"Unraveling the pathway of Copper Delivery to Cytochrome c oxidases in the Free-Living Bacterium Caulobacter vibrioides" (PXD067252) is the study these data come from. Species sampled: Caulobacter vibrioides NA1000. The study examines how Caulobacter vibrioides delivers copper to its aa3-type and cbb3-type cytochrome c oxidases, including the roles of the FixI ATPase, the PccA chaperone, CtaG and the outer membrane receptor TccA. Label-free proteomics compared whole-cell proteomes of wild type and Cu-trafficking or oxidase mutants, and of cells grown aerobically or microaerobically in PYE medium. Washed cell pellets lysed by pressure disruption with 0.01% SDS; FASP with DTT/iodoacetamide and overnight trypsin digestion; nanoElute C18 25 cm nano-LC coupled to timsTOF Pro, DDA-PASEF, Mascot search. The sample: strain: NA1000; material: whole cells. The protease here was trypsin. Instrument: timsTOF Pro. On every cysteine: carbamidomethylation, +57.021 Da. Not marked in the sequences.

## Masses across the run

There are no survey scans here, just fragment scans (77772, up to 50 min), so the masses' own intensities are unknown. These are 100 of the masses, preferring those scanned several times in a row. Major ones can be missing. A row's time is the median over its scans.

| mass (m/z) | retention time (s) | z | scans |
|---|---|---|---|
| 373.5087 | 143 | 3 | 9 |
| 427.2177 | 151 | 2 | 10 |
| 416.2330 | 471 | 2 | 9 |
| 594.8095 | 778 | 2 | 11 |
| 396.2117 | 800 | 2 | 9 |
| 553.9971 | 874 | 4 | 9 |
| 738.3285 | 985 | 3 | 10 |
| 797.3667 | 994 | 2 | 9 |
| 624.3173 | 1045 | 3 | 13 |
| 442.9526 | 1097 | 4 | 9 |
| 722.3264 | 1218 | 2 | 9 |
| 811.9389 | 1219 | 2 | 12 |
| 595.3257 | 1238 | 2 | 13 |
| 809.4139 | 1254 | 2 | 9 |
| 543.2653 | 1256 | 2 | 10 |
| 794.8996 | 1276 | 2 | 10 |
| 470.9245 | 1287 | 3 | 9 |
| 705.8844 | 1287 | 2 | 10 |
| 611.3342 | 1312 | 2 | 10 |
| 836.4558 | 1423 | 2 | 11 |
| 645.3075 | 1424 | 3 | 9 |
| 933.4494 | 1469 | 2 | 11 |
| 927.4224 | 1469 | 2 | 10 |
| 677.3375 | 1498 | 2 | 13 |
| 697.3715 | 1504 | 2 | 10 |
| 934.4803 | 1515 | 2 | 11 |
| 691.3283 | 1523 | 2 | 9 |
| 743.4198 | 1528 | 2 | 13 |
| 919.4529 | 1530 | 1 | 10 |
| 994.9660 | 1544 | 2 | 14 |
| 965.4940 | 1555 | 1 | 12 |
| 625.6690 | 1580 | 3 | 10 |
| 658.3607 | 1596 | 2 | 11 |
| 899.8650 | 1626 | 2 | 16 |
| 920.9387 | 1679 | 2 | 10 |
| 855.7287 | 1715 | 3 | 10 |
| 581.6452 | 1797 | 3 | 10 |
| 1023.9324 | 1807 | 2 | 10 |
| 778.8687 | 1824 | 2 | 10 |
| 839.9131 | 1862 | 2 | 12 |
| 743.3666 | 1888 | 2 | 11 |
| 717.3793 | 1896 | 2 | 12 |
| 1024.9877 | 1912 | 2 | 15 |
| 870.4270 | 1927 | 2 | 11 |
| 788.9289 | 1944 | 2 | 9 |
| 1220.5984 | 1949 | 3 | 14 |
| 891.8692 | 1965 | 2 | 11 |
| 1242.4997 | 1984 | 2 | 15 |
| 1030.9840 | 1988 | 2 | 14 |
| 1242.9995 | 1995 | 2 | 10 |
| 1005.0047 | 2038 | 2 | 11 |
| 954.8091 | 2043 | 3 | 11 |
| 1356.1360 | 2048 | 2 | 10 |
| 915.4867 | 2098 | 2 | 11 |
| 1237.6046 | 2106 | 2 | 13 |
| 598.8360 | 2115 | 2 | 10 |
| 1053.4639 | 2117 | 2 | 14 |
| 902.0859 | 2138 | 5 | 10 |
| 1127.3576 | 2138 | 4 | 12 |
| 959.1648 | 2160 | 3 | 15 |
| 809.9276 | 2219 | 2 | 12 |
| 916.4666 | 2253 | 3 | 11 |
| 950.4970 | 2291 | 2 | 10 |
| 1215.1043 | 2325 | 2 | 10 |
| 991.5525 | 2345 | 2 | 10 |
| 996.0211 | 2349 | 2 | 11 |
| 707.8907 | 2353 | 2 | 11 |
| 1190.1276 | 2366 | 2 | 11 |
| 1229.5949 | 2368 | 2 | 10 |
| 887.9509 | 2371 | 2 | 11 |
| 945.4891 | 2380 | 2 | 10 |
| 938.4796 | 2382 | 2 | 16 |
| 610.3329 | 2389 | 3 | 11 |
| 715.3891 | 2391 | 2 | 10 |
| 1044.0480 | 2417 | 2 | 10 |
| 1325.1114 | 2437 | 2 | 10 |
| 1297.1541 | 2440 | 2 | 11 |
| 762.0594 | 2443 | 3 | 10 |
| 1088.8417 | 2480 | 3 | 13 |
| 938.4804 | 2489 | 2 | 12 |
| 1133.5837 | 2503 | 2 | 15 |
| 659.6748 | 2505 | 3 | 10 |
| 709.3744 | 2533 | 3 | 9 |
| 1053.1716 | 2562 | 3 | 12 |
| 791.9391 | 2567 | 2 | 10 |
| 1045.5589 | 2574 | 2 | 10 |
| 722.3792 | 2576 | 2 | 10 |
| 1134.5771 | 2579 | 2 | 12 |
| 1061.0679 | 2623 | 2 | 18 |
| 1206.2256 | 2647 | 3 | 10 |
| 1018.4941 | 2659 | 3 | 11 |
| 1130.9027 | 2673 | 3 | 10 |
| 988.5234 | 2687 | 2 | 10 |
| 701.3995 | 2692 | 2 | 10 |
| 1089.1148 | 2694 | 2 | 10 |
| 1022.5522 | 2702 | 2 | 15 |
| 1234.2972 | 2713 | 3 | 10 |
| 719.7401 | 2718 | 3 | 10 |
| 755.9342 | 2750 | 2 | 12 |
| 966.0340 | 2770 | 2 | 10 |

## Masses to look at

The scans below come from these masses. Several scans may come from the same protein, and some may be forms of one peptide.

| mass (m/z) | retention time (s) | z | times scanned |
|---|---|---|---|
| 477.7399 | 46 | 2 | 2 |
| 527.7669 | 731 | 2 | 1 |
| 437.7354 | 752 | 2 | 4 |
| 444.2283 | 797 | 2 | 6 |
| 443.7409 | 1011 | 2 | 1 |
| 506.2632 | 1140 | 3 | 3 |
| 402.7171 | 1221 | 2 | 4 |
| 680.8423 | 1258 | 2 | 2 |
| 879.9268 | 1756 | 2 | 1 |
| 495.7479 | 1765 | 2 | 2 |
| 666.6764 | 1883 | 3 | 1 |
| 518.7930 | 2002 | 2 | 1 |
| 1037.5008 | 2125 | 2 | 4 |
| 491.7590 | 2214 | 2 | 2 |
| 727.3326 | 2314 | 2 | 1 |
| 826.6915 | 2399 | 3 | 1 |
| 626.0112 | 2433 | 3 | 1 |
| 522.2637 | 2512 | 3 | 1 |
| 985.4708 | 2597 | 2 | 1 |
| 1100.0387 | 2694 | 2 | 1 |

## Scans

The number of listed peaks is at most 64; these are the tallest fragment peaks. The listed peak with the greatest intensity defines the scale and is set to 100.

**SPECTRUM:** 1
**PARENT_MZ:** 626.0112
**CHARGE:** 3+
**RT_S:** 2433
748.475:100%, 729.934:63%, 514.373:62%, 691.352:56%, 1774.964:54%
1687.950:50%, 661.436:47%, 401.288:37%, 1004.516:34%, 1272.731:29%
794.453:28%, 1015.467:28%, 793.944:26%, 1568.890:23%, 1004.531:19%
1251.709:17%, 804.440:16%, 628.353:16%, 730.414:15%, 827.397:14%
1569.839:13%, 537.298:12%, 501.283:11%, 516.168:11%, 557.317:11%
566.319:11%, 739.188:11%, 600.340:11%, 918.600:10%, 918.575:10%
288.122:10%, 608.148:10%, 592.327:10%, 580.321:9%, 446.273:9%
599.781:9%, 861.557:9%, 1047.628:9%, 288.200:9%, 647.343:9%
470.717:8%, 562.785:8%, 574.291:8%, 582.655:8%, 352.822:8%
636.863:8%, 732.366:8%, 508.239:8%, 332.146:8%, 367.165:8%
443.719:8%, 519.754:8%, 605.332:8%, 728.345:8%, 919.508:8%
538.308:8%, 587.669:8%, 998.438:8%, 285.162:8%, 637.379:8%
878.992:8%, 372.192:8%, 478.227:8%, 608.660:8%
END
Assignments: 288.200 [y2 +LR] | 401.288 [y3 +L] | 514.373 [y4 +L] | 661.436 [y5 +F] | 748.475 [y6 +S] | 861.557 [y7 +I] | 918.575 [y8 +G] | 1047.628 [y9 +E] | 1272.731 [y11 +PQ] | 636.863 [y11^2] | 793.944 [y14^2 +EGK] | 1687.950 [y15 +T] | 1774.964 [y16 +S] | 592.327 [y16^3] | 1015.467 [b10] | 508.239 [b10^2] | 628.353 [y11-NH3^2] | 1568.890 [y14-H2O] | 1569.839 [y14-NH3] | 878.992 [y16-H2O^2] | 470.717 [b9-H2O^2] | 998.438 [b10-NH3] | 599.781 [b12-NH3^2] | 288.122 [int(TEG)] | 794.453 [y14^2 M+1]
Shortlist:
  TSTEGKPQEGISFLLLR 99%

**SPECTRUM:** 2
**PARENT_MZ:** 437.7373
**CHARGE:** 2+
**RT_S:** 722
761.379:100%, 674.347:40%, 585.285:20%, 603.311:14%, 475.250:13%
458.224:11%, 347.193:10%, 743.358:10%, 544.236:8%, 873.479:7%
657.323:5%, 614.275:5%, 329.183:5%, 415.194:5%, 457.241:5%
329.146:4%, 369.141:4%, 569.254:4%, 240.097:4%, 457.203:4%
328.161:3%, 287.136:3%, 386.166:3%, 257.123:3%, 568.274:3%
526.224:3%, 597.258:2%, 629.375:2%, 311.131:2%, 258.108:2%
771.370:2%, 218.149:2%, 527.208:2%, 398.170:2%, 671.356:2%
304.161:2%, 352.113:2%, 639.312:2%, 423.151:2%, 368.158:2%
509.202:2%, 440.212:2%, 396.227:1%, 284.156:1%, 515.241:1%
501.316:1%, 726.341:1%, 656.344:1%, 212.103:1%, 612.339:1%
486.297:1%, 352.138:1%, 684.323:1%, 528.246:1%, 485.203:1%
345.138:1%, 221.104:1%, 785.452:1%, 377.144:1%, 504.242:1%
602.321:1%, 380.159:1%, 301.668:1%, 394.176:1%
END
Assignments: 218.149 [y2 +AK] | 347.193 [y3 +E] | 475.250 [y4 +Q] | 603.311 [y5 +Q] | 674.347 [y6 +A] | 761.379 [y7 +S] | 657.323 [b6] | 329.183 [y3-H2O] | 457.241 [y4-H2O] | 458.224 [y4-NH3] | 656.344 [y6-H2O] | 639.312 [b6-H2O] | 240.097 [int(QE-H2O)] | 257.123 [int(QQ)] | 258.108 [int(QE)] | 287.136 [int(SAQ)] | 328.161 [int(AQQ)] | 329.146 [int(QEA)] | 368.158 [int(QQE-H2O)] | 386.166 [int(QQE)] | 415.194 [int(SAQQ)] | 457.203 [int(AQQE)]
Shortlist:
  ISAQQEAK 99%

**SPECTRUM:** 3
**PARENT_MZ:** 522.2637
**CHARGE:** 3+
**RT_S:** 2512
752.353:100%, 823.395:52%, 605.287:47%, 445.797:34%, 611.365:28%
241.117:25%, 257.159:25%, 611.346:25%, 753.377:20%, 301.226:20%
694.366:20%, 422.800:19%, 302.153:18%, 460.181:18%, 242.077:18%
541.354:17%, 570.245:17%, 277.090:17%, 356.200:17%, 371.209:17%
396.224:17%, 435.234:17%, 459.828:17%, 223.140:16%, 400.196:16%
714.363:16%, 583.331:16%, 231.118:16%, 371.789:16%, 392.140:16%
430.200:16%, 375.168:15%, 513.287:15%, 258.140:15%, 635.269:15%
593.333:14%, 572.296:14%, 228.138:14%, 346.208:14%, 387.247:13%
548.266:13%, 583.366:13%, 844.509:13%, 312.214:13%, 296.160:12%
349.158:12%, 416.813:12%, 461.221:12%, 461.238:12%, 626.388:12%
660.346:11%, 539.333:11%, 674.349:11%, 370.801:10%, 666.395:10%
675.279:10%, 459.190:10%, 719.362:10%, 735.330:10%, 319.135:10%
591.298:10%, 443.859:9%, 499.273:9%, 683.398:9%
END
Assignments: 346.208 [y3 +AQK] | 461.238 [y4 +D] | 548.266 [y5 +S] | 605.287 [y6 +G] | 752.353 [y7 +F] | 823.395 [y8 +A] | 231.118 [b2 +MV] | 302.153 [b3 +A] | 611.365 [b6 +PVI] | 257.159 [y2-H2O] | 258.140 [y2-NH3] | 735.330 [y7-NH3] | 583.366 [a6]
Shortlist:
  MVAPVIMAFGSDAQK 90%

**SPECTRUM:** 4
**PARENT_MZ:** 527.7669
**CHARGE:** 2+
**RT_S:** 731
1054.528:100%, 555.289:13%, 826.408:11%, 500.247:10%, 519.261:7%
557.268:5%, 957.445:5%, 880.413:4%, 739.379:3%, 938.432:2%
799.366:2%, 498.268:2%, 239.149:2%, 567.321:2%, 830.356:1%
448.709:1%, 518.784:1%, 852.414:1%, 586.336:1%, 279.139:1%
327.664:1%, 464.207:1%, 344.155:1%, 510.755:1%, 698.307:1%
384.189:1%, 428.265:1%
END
Assignments: 498.268 [y4] | 555.289 [y5 +G] | 799.366 [y7 +ED] | 500.247 [b4] | 557.268 [b5 +G] | 279.139 [b5^2] | 327.664 [b6^2 +P] | 880.413 [b8 +PE] | 384.189 [y3-NH3] | 938.432 [y8-NH3] | 239.149 [b2-NH3] | 1054.528 [precursor]
Shortlist:
  VREDGPPER 99%

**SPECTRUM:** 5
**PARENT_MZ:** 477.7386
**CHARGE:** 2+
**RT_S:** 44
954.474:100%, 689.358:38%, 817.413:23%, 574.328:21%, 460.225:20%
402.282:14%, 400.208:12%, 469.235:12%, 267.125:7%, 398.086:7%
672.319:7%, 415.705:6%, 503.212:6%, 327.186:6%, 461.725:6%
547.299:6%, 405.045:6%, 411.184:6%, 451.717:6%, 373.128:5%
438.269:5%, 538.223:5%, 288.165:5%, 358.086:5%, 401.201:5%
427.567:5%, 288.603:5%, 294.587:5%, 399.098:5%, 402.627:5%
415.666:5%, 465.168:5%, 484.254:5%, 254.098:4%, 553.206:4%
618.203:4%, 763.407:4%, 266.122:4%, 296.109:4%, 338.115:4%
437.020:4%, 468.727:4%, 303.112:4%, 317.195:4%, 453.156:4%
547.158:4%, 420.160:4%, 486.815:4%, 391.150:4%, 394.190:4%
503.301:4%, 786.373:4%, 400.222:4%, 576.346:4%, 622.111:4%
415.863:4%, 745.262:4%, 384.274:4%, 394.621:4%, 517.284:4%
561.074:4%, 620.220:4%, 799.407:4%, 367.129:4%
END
Assignments: 402.282 [y3 +KVR] | 574.328 [y5 +GD] | 689.358 [y6 +N[+0.9840]] | 817.413 [y7 +Q] | 266.122 [b2 +HQ] | 553.206 [b5 +N[+0.9840]GD] | 384.274 [y3-H2O] | 672.319 [y6-NH3] | 799.407 [y7-H2O] | 400.208 [y7-H2O^2] | 420.160 [b4-H2O] | 468.727 [precursor-H2O^2] | 469.235 [precursor-NH3^2] | 954.474 [precursor]
Shortlist:
  HQN[+0.9840]GDKVR 95%

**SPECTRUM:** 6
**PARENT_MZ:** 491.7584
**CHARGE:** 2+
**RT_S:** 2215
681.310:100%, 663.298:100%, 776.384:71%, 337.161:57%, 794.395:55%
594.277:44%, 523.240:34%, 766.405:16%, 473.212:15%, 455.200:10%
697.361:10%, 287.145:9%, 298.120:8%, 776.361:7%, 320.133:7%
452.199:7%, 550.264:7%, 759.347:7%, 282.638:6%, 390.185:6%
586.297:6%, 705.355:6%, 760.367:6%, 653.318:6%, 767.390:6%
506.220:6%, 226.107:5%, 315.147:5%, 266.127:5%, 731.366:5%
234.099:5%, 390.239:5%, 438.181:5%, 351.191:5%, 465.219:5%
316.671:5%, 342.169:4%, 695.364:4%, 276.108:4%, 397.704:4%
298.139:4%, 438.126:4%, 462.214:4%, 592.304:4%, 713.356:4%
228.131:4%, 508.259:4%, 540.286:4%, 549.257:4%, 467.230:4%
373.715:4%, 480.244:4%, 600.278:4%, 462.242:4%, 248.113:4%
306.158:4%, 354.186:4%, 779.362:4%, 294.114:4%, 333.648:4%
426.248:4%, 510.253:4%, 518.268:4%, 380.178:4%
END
Assignments: 337.161 [b3 +AHQ] | 523.240 [b4 +W] | 594.277 [b5 +A] | 681.310 [b6 +S] | 794.395 [b7 +L] | 397.704 [b7^2] | 320.133 [b3-NH3] | 663.298 [b6-H2O] | 776.384 [b7-H2O] | 653.318 [a6] | 266.127 [int(HQ)] | 315.147 [int(QW)] | 473.212 [int(QWAS)]
Shortlist:
  AHQWASLLG 99%

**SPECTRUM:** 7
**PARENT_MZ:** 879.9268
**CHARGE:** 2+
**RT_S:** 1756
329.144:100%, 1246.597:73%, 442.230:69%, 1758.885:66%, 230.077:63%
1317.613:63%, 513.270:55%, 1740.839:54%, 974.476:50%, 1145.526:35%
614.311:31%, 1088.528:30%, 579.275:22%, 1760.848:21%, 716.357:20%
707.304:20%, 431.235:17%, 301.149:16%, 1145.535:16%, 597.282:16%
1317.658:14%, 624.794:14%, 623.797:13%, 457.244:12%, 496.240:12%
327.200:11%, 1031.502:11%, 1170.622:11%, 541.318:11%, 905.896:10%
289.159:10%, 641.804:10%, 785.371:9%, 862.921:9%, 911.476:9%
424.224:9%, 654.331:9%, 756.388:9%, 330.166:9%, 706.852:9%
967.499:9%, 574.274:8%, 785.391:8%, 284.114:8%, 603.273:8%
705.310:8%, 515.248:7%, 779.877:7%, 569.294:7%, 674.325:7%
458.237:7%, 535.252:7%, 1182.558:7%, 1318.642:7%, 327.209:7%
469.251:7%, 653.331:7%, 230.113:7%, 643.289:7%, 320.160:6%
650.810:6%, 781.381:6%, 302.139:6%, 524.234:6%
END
Assignments: 289.159 [y2 +NR] | 431.235 [y4 +AA] | 707.304 [y6 +M[+15.9949]E] | 974.476 [y9 +PGL] | 1031.502 [y10 +G] | 1088.528 [y11 +G] | 1145.535 [y12 +G] | 1246.597 [y13 +T] | 623.797 [y13^2] | 1317.613 [y14 +A] | 230.077 [b2 +DN] | 329.144 [b3 +V] | 442.230 [b4 +I] | 513.270 [b5 +A] | 614.311 [b6 +T] | 785.371 [b9 +GGG] | 967.499 [y10-CH4SO] | 650.810 [y14-NH3^2] | 706.852 [y15-H2O^2] | 756.388 [y16-H2O^2] | 424.224 [b4-H2O] | 496.240 [b5-NH3] | 597.282 [b6-NH3] | 653.331 [b7-H2O] | 1182.558 [b13-NH3] | 301.149 [a3] | 230.113 [int(ATG)] | 327.200 [int(NVI)]
Shortlist:
  DNVIATGGGPGLM[+15.9949]EAANR 99%

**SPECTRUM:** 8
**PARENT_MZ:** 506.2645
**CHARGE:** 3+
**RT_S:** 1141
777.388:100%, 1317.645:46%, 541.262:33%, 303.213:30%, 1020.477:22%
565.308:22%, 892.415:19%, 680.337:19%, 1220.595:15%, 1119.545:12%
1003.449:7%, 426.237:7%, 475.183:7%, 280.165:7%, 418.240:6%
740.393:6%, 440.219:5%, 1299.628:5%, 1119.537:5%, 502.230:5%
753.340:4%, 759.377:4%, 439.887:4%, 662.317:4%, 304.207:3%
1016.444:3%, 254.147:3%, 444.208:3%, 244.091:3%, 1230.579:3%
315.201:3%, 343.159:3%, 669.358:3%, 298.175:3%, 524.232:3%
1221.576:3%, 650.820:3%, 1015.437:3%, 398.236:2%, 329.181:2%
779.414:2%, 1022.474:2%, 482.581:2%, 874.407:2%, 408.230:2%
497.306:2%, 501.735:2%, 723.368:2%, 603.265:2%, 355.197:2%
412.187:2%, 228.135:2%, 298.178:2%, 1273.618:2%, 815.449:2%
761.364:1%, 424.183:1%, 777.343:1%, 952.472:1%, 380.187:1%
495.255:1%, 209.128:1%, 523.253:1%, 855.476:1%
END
Assignments: 303.213 [y2 +KR] | 418.240 [y3 +D] | 565.308 [y4 +F] | 680.337 [y5 +D] | 777.388 [y6 +P] | 892.415 [y7 +D] | 1020.477 [y8 +Q] | 1119.545 [y9 +V] | 1220.595 [y10 +T] | 1317.645 [y11 +P] | 439.887 [y11^3] | 723.368 [y12^2 +K] | 482.581 [y12^3] | 398.236 [b4] | 497.306 [b5 +V] | 740.393 [b7 +QD] | 952.472 [b9 +PD] | 662.317 [y5-H2O] | 759.377 [y6-H2O] | 380.187 [y6-H2O^2] | 874.407 [y7-H2O] | 1003.449 [y8-NH3] | 501.735 [y8-H2O^2] | 502.230 [y8-NH3^2] | 1299.628 [y11-H2O] | 650.820 [y11-NH3^2] | 280.165 [b3-NH3] | 541.262 [b10-H2O^2] | 228.135 [int(VQ)] | 244.091 [int(QD)] | 298.175 [int(PTV)] | 329.181 [int(TVQ)] | 343.159 [int(VQD)] | 426.237 [int(PTVQ)] | 444.208 [int(TVQD)] | 475.183 [int(DPDF)] | 440.219 [y11^3 M+1]
Shortlist:
  AKPTVQDPDFDKR 99%

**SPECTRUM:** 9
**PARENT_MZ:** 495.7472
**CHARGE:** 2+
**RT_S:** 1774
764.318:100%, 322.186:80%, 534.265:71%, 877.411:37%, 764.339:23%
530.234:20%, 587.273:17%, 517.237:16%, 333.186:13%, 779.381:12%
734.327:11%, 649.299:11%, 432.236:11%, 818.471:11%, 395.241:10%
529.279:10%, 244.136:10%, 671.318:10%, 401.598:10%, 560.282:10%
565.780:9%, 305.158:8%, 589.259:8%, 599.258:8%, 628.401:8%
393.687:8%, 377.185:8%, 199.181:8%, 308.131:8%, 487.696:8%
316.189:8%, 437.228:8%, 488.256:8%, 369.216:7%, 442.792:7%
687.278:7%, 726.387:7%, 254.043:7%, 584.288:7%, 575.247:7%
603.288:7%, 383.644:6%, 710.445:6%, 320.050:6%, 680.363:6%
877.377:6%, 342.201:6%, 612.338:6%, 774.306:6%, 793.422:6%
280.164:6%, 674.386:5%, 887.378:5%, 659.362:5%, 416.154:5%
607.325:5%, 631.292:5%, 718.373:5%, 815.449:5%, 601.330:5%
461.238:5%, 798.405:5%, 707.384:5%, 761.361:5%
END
Assignments: 322.186 [y2 +FR] | 534.265 [y4 +PD] | 764.318 [y6 +DD] | 342.201 [b3 +LID] | 305.158 [y2-NH3] | 517.237 [y4-NH3] | 199.181 [a2]
Shortlist:
  LIDDPDFR 99%

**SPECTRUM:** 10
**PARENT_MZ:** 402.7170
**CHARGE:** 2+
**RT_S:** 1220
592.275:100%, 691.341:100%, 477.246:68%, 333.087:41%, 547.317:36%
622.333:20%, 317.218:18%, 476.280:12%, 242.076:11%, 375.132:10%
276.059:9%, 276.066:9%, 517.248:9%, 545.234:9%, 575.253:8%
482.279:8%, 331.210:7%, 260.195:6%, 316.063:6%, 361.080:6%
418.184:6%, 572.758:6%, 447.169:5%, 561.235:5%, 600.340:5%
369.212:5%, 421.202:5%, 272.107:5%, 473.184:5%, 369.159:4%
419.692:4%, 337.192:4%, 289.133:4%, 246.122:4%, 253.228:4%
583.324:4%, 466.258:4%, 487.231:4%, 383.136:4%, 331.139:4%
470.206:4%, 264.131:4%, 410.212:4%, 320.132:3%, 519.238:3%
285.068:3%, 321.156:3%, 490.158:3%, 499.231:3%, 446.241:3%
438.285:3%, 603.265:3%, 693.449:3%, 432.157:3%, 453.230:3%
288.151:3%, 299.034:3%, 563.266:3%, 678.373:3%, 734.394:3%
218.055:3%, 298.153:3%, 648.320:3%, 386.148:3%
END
Assignments: 260.195 [y2 +LK] | 317.218 [y3 +G] | 477.246 [y4 +C] | 592.275 [y5 +D] | 691.341 [y6 +V] | 545.234 [b5] | 575.253 [y5-NH3] | 470.206 [b4-H2O] | 276.066 [int(DC)] | 331.139 [int(CGL)] | 333.087 [int(DCG)] | 375.132 [int(VDC)]
Shortlist:
  LVDCGLK 99%

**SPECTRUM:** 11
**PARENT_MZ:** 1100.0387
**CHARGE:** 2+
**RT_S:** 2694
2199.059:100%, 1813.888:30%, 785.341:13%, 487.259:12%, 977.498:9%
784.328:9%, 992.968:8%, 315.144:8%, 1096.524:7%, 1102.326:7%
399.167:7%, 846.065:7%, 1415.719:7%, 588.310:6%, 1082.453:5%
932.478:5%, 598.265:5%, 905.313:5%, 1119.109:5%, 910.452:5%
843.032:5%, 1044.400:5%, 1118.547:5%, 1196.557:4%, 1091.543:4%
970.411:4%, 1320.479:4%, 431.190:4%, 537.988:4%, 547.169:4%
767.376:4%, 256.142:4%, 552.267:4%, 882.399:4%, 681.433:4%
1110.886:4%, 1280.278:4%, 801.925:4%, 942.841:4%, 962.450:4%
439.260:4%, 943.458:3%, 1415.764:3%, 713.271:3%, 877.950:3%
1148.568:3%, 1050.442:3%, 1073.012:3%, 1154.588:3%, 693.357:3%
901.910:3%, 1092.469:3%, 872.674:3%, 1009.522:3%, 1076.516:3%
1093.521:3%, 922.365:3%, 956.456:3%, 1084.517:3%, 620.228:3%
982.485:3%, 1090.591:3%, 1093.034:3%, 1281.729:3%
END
Assignments: 487.259 [y4] | 588.310 [y5 +T] | 977.498 [y10] | 1415.719 [y14] | 1813.888 [y17 +PDW] | 315.144 [b3 +GWA] | 598.265 [b6 +APD] | 784.328 [b7 +W] | 962.450 [b9-H2O] | 1091.543 [precursor-NH3^2] | 2199.059 [precursor] | 399.167 [int(PDW)]
Shortlist:
  GWAAPDWPVELGGAGFTPSQR 90%

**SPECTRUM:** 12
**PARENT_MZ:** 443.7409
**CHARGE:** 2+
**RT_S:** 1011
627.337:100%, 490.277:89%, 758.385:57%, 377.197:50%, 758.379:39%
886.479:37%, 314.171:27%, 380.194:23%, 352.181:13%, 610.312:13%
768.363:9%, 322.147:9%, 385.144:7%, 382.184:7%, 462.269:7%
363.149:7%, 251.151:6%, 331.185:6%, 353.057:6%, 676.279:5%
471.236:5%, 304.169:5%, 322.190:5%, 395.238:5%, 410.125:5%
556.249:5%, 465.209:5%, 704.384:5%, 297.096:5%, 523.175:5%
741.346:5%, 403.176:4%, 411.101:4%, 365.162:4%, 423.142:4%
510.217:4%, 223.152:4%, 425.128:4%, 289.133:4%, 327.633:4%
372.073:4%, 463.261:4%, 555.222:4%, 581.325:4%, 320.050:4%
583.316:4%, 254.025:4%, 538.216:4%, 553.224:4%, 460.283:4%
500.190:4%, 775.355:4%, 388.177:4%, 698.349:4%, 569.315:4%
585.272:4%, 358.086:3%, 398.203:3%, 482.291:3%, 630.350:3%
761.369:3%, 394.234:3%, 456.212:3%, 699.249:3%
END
Assignments: 377.197 [y3 +AMR] | 490.277 [y4 +L] | 627.337 [y5 +H] | 314.171 [y5^2] | 758.379 [y6 +M] | 581.325 [b5] | 289.133 [y2-NH3] | 610.312 [y5-NH3] | 741.346 [y6-NH3] | 886.479 [precursor] | 251.151 [int(HL)]
Shortlist:
  KMHLAMR 99%

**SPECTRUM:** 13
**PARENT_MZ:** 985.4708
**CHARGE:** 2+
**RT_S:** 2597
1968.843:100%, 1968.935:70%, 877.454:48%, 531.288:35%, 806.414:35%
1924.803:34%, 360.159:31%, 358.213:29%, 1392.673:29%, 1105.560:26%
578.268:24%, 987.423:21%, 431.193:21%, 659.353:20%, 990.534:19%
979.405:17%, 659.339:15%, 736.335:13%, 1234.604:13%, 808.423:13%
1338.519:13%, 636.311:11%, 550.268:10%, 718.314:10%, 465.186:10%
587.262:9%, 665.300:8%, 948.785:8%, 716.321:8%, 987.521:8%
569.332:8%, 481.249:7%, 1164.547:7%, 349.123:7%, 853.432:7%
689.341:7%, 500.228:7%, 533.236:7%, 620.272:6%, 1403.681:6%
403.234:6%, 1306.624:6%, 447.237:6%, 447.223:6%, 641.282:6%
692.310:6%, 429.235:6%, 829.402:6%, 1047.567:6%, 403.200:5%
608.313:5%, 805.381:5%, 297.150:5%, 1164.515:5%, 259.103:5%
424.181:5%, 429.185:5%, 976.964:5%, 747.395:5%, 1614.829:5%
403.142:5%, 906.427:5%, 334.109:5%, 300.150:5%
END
Assignments: 403.234 [y3 +EVR] | 531.288 [y4 +Q] | 659.353 [y5 +Q] | 806.414 [y6 +F] | 877.454 [y7 +A] | 990.534 [y8 +L] | 1105.560 [y9 +D] | 1234.604 [y10 +E] | 1392.673 [y12 +SA] | 360.159 [b3 +MDL] | 431.193 [b4 +A] | 578.268 [b5 +F] | 665.300 [b6 +S] | 736.335 [b7 +A] | 1164.515 [b11] | 853.432 [y15-H2O^2] | 718.314 [b7-H2O] | 403.200 [a4] | 550.268 [a5] | 976.964 [precursor-NH3^2] | 447.223 [int(DLAF)] | 533.236 [int(FQQE)]
Shortlist:
  MDLAFSAEDLAFQQEVR 99%

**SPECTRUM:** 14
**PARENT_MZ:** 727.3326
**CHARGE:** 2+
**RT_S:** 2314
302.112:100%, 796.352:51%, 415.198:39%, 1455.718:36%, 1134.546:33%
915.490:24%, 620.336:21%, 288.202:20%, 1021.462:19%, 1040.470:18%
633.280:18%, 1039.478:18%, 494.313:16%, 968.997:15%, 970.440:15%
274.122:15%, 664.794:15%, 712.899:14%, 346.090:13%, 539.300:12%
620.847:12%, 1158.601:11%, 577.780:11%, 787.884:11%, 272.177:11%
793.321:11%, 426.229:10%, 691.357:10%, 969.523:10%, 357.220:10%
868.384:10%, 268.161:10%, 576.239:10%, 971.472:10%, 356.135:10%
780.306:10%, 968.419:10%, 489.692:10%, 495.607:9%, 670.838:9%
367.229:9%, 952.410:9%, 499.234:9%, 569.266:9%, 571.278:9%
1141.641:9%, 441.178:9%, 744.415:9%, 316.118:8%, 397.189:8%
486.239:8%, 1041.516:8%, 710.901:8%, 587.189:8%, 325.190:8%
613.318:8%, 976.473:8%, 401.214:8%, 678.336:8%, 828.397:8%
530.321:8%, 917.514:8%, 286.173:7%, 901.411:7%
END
Assignments: 288.202 [y2 +LR] | 633.280 [y5 +DDD] | 796.352 [y6 +Y] | 968.419 [y8 +TA] | 1039.478 [y9 +A] | 302.112 [b2 +DW] | 415.198 [b3 +I] | 486.239 [b4 +A] | 1021.462 [y9-H2O] | 1134.546 [y10-H2O] | 397.189 [b3-H2O] | 569.266 [b5-H2O] | 274.122 [a2] | 286.173 [int(IAT)] | 346.090 [int(DDD)]
Shortlist:
  DWIATAYDDDLR 99%

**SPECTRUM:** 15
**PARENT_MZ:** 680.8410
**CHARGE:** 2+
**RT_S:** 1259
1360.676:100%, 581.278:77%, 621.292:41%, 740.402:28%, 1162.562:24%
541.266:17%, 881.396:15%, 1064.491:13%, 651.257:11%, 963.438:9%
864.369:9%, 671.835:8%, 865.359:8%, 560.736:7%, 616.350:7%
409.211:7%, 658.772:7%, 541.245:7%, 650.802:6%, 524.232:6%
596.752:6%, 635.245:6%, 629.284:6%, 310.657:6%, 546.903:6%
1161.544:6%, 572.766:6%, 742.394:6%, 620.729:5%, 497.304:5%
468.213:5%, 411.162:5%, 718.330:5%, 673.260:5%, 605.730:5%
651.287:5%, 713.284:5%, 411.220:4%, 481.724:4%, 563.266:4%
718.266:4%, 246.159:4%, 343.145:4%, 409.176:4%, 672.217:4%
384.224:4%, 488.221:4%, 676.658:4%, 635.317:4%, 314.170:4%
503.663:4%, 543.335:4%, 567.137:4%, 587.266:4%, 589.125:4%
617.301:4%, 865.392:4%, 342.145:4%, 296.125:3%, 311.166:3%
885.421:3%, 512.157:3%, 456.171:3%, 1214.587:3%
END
Relative to scan 8, the neutral mass is about 156.10 Da lighter. Shared peaks include scan 8's b5 and b7. Shifted by that mass: that scan's y4 to 409.211 (y3 here), y5 to 524.232 (y4 here), y6 to 621.292 (y5 here), y8 to 864.369 (y7 here), y9 to 963.438 (y8 here).
Assignments: 409.211 [y3 +FDK] | 524.232 [y4 +D] | 621.292 [y5 +P] | 864.369 [y7 +QD] | 963.438 [y8 +V] | 1064.491 [y9 +T] | 1161.544 [y10 +P] | 581.278 [y10^2] | 497.304 [b5] | 740.402 [b7 +QD] | 1214.587 [b11] | 572.766 [y10-NH3^2] | 541.266 [b10-H2O^2] | 671.835 [precursor-H2O^2] | 1360.676 [precursor] | 456.171 [int(QDPD)]
Shortlist:
  AKPTVQDPDFDK 99%

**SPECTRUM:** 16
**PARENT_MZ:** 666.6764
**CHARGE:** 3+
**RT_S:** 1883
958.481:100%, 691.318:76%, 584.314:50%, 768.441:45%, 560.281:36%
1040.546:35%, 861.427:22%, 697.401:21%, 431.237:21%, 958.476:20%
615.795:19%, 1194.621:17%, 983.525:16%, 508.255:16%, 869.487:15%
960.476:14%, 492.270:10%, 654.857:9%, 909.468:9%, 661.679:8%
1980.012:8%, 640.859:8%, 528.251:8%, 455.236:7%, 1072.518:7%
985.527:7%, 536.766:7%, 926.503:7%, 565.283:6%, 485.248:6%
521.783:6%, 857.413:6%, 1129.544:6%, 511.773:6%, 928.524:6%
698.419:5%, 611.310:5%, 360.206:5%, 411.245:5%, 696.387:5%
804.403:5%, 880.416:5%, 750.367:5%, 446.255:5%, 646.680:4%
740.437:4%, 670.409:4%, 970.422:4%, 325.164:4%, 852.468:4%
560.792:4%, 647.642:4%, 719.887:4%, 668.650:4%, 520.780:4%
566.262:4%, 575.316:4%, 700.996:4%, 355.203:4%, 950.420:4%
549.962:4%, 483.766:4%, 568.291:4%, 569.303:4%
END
Assignments: 360.206 [y3 +ANR] | 431.237 [y4 +A] | 560.281 [y5 +E] | 691.318 [y6 +M] | 804.403 [y7 +L] | 861.427 [y8 +G] | 958.476 [y9 +P] | 508.255 [y10^2 +G] | 1072.518 [y11 +G] | 536.766 [y11^2] | 1129.544 [y12 +G] | 565.283 [y12^2] | 615.795 [y13^2 +T] | 485.248 [b4] | 584.314 [b5 +V] | 697.401 [b6 +I] | 768.441 [b7 +A] | 869.487 [b8 +T] | 926.503 [b9 +G] | 983.525 [b10 +G] | 492.270 [b10^2] | 1040.546 [b11 +G] | 520.780 [b11^2] | 569.303 [b12^2 +P] | 1194.621 [b13 +G] | 719.887 [b15^2 +LM] | 528.251 [y11-NH3^2] | 852.468 [b8-NH3] | 909.468 [b9-NH3] | 455.236 [b9-NH3^2] | 511.773 [b11-H2O^2] | 560.792 [b12-NH3^2] | 740.437 [a7]
Shortlist:
  VRDNVIATGGGPGLMEAANR 99%

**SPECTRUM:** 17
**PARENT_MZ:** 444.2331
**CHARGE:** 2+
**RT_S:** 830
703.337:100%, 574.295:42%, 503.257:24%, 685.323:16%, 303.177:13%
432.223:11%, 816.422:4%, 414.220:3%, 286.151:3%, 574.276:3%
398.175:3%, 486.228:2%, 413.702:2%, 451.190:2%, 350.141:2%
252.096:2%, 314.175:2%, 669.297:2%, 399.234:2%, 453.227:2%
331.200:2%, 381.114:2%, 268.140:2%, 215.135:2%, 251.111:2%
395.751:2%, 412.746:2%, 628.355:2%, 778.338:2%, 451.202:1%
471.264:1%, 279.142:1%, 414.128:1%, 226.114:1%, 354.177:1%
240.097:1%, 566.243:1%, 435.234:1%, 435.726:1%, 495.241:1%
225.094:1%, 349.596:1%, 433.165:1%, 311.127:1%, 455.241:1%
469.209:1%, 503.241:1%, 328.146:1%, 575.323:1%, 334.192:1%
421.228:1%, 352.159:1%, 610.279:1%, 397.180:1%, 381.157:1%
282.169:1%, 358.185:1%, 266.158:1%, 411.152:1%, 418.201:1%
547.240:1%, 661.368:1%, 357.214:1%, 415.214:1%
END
Assignments: 303.177 [y2 +QR] | 432.223 [y3 +E] | 503.257 [y4 +A] | 574.295 [y5 +A] | 703.337 [y6 +E] | 816.422 [y7 +I] | 314.175 [b3 +AIE] | 286.151 [y2-NH3] | 486.228 [y4-NH3] | 685.323 [y6-H2O]
Shortlist:
  AIEAAEQR 99%

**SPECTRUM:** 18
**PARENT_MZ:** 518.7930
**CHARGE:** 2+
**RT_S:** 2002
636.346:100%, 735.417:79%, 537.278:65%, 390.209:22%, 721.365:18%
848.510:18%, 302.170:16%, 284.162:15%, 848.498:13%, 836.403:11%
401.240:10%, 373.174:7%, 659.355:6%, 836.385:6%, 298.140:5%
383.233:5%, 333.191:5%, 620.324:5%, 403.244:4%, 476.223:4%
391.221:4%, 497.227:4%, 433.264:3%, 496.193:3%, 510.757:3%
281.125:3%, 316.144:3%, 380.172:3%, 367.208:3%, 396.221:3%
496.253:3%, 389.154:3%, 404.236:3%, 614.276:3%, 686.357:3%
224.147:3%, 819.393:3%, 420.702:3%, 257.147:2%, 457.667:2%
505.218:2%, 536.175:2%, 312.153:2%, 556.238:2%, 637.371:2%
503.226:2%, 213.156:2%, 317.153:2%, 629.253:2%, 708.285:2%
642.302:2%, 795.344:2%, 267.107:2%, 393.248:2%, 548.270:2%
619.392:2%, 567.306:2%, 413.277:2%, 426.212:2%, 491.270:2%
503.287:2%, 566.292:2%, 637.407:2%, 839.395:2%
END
Assignments: 333.191 [y3 +SAR] | 390.209 [y4 +G] | 537.278 [y5 +F] | 636.346 [y6 +V] | 735.417 [y7 +V] | 848.498 [y8 +I] | 302.170 [b3 +STI] | 401.240 [b4 +V] | 284.162 [b3-H2O] | 383.233 [b4-H2O] | 413.277 [int(TIVV)]
Shortlist:
  STIVVFGSAR 99%

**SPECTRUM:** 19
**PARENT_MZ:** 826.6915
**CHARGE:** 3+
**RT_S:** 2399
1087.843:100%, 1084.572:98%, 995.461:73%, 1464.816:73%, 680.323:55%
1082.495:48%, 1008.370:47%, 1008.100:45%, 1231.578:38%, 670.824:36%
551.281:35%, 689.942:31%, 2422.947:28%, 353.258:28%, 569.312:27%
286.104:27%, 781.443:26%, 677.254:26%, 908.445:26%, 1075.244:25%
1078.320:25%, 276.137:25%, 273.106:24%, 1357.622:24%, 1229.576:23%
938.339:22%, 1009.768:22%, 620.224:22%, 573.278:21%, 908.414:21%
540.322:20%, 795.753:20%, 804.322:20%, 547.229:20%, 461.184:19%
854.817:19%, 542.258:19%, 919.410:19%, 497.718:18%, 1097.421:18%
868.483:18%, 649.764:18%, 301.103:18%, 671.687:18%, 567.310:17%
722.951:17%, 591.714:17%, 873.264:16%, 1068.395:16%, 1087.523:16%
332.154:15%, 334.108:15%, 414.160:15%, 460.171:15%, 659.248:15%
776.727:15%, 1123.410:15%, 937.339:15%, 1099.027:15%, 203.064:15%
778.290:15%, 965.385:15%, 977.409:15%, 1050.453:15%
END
Assignments: 551.281 [y4] | 680.323 [y5 +E] | 908.445 [y7 +EV] | 995.461 [y8 +S] | 1082.495 [y9 +S] | 1229.576 [y10 +F] | 1357.622 [y11 +Q] | 460.171 [b5] | 937.339 [b9] | 1008.370 [b10 +A] | 332.154 [y5-NH3^2] | 203.064 [a2]
Shortlist:
  DDTAGCTSEALQFSSEVEEFQK 90%

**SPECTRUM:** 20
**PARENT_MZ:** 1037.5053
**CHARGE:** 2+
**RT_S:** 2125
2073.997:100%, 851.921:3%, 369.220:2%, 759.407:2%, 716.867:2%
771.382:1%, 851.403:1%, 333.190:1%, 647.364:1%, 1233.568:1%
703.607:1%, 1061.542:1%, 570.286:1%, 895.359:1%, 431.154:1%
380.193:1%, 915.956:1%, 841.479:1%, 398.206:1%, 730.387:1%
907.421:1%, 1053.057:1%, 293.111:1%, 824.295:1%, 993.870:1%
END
Assignments: 333.190 [y3 +TGR] | 759.407 [y7] | 1233.568 [y11] | 716.867 [y13^2 +KA] | 851.403 [y16^2 +PGD] | 2073.997 [precursor]
Shortlist:
  MLQPGDKAPDFDLPTDTGR 90%

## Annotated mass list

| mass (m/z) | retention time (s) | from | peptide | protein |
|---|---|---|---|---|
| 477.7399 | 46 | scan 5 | HQN[+0.9840]GDKVR | Cytokinin riboside 5'-monophosphate phosphoribohydrolase (A0A0H3C6P1) |
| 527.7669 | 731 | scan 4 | VREDGPPER | Cytokinin riboside 5'-monophosphate phosphoribohydrolase (A0A0H3C6P1) |
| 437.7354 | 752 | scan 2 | ISAQQEAK | Uncharacterized protein (A0A0H3C6P2) |
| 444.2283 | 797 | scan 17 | AIEAAEQR | Uncharacterized protein (A0A0H3C6P2) |
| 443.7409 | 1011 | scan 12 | KMHLAMR | Cytokinin riboside 5'-monophosphate phosphoribohydrolase (A0A0H3C6P1) |
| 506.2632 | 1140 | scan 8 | AKPTVQDPDFDKR | Uncharacterized protein (A0A0H3C6P2) |
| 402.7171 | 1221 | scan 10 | LVDCGLK | Cytokinin riboside 5'-monophosphate phosphoribohydrolase (A0A0H3C6P1) |
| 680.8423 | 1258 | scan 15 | AKPTVQDPDFDK | Uncharacterized protein (A0A0H3C6P2) |
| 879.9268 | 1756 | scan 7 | DNVIATGGGPGLM[+15.9949]EAANR | Cytokinin riboside 5'-monophosphate phosphoribohydrolase (A0A0H3C6P1) |
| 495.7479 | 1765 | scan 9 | LIDDPDFR | Acyl-CoA dehydrogenase (A0A0H3C9U5) |
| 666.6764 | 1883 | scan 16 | VRDNVIATGGGPGLMEAANR | Cytokinin riboside 5'-monophosphate phosphoribohydrolase (A0A0H3C6P1) |
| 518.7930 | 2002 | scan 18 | STIVVFGSAR | Cytokinin riboside 5'-monophosphate phosphoribohydrolase (A0A0H3C6P1) |
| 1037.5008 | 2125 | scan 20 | MLQPGDKAPDFDLPTDTGR | thioredoxin-dependent peroxiredoxin (A0A0H3CAR2) |
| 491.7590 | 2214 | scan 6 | AHQWASLLG | Uncharacterized protein (A0A0H3C6P2) |
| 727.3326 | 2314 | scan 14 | DWIATAYDDDLR | Acyl-CoA dehydrogenase (A0A0H3C9U5) |
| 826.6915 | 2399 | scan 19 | DDTAGCTSEALQFSSEVEEFQK | thioredoxin-dependent peroxiredoxin (A0A0H3CAR2) |
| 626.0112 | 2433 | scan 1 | TSTEGKPQEGISFLLLR | Acyl-CoA dehydrogenase (A0A0H3C9U5) |
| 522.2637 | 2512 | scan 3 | MVAPVIMAFGSDAQK | Acyl-CoA dehydrogenase (A0A0H3C9U5) |
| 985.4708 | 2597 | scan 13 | MDLAFSAEDLAFQQEVR | Acyl-CoA dehydrogenase (A0A0H3C9U5) |
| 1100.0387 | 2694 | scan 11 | GWAAPDWPVELGGAGFTPSQR | Acyl-CoA dehydrogenase (A0A0H3C9U5) |

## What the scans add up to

- Scans 1, 3, 9, 11, 13 and 14: 6 peptides of Acyl-CoA dehydrogenase (CCNA_02215, A0A0H3C9U5). These scans cover residues 1-29, 56-76, 98-112, 177-193 and 281-288 of its 403 residues.
- Scans 2, 6, 8, 15 and 17: 5 peptides of Uncharacterized protein (CCNA_00375, A0A0H3C6P2). These scans cover residues 13-20, 29-41, 87-94 and 121-129 of its 129 residues.
- Scans 4, 5, 7, 10, 12, 16 and 18: 7 peptides of Cytokinin riboside 5'-monophosphate phosphoribohydrolase (CCNA_00853, A0A0H3C6P1). These scans cover residues 54-72, 94-119, 160-166 and 244-250 of its 255 residues.
- Scans 19 and 20: 2 peptides of thioredoxin-dependent peroxiredoxin (CCNA_01947, A0A0H3CAR2). These scans cover residues 1-19 and 38-59 of its 153 residues.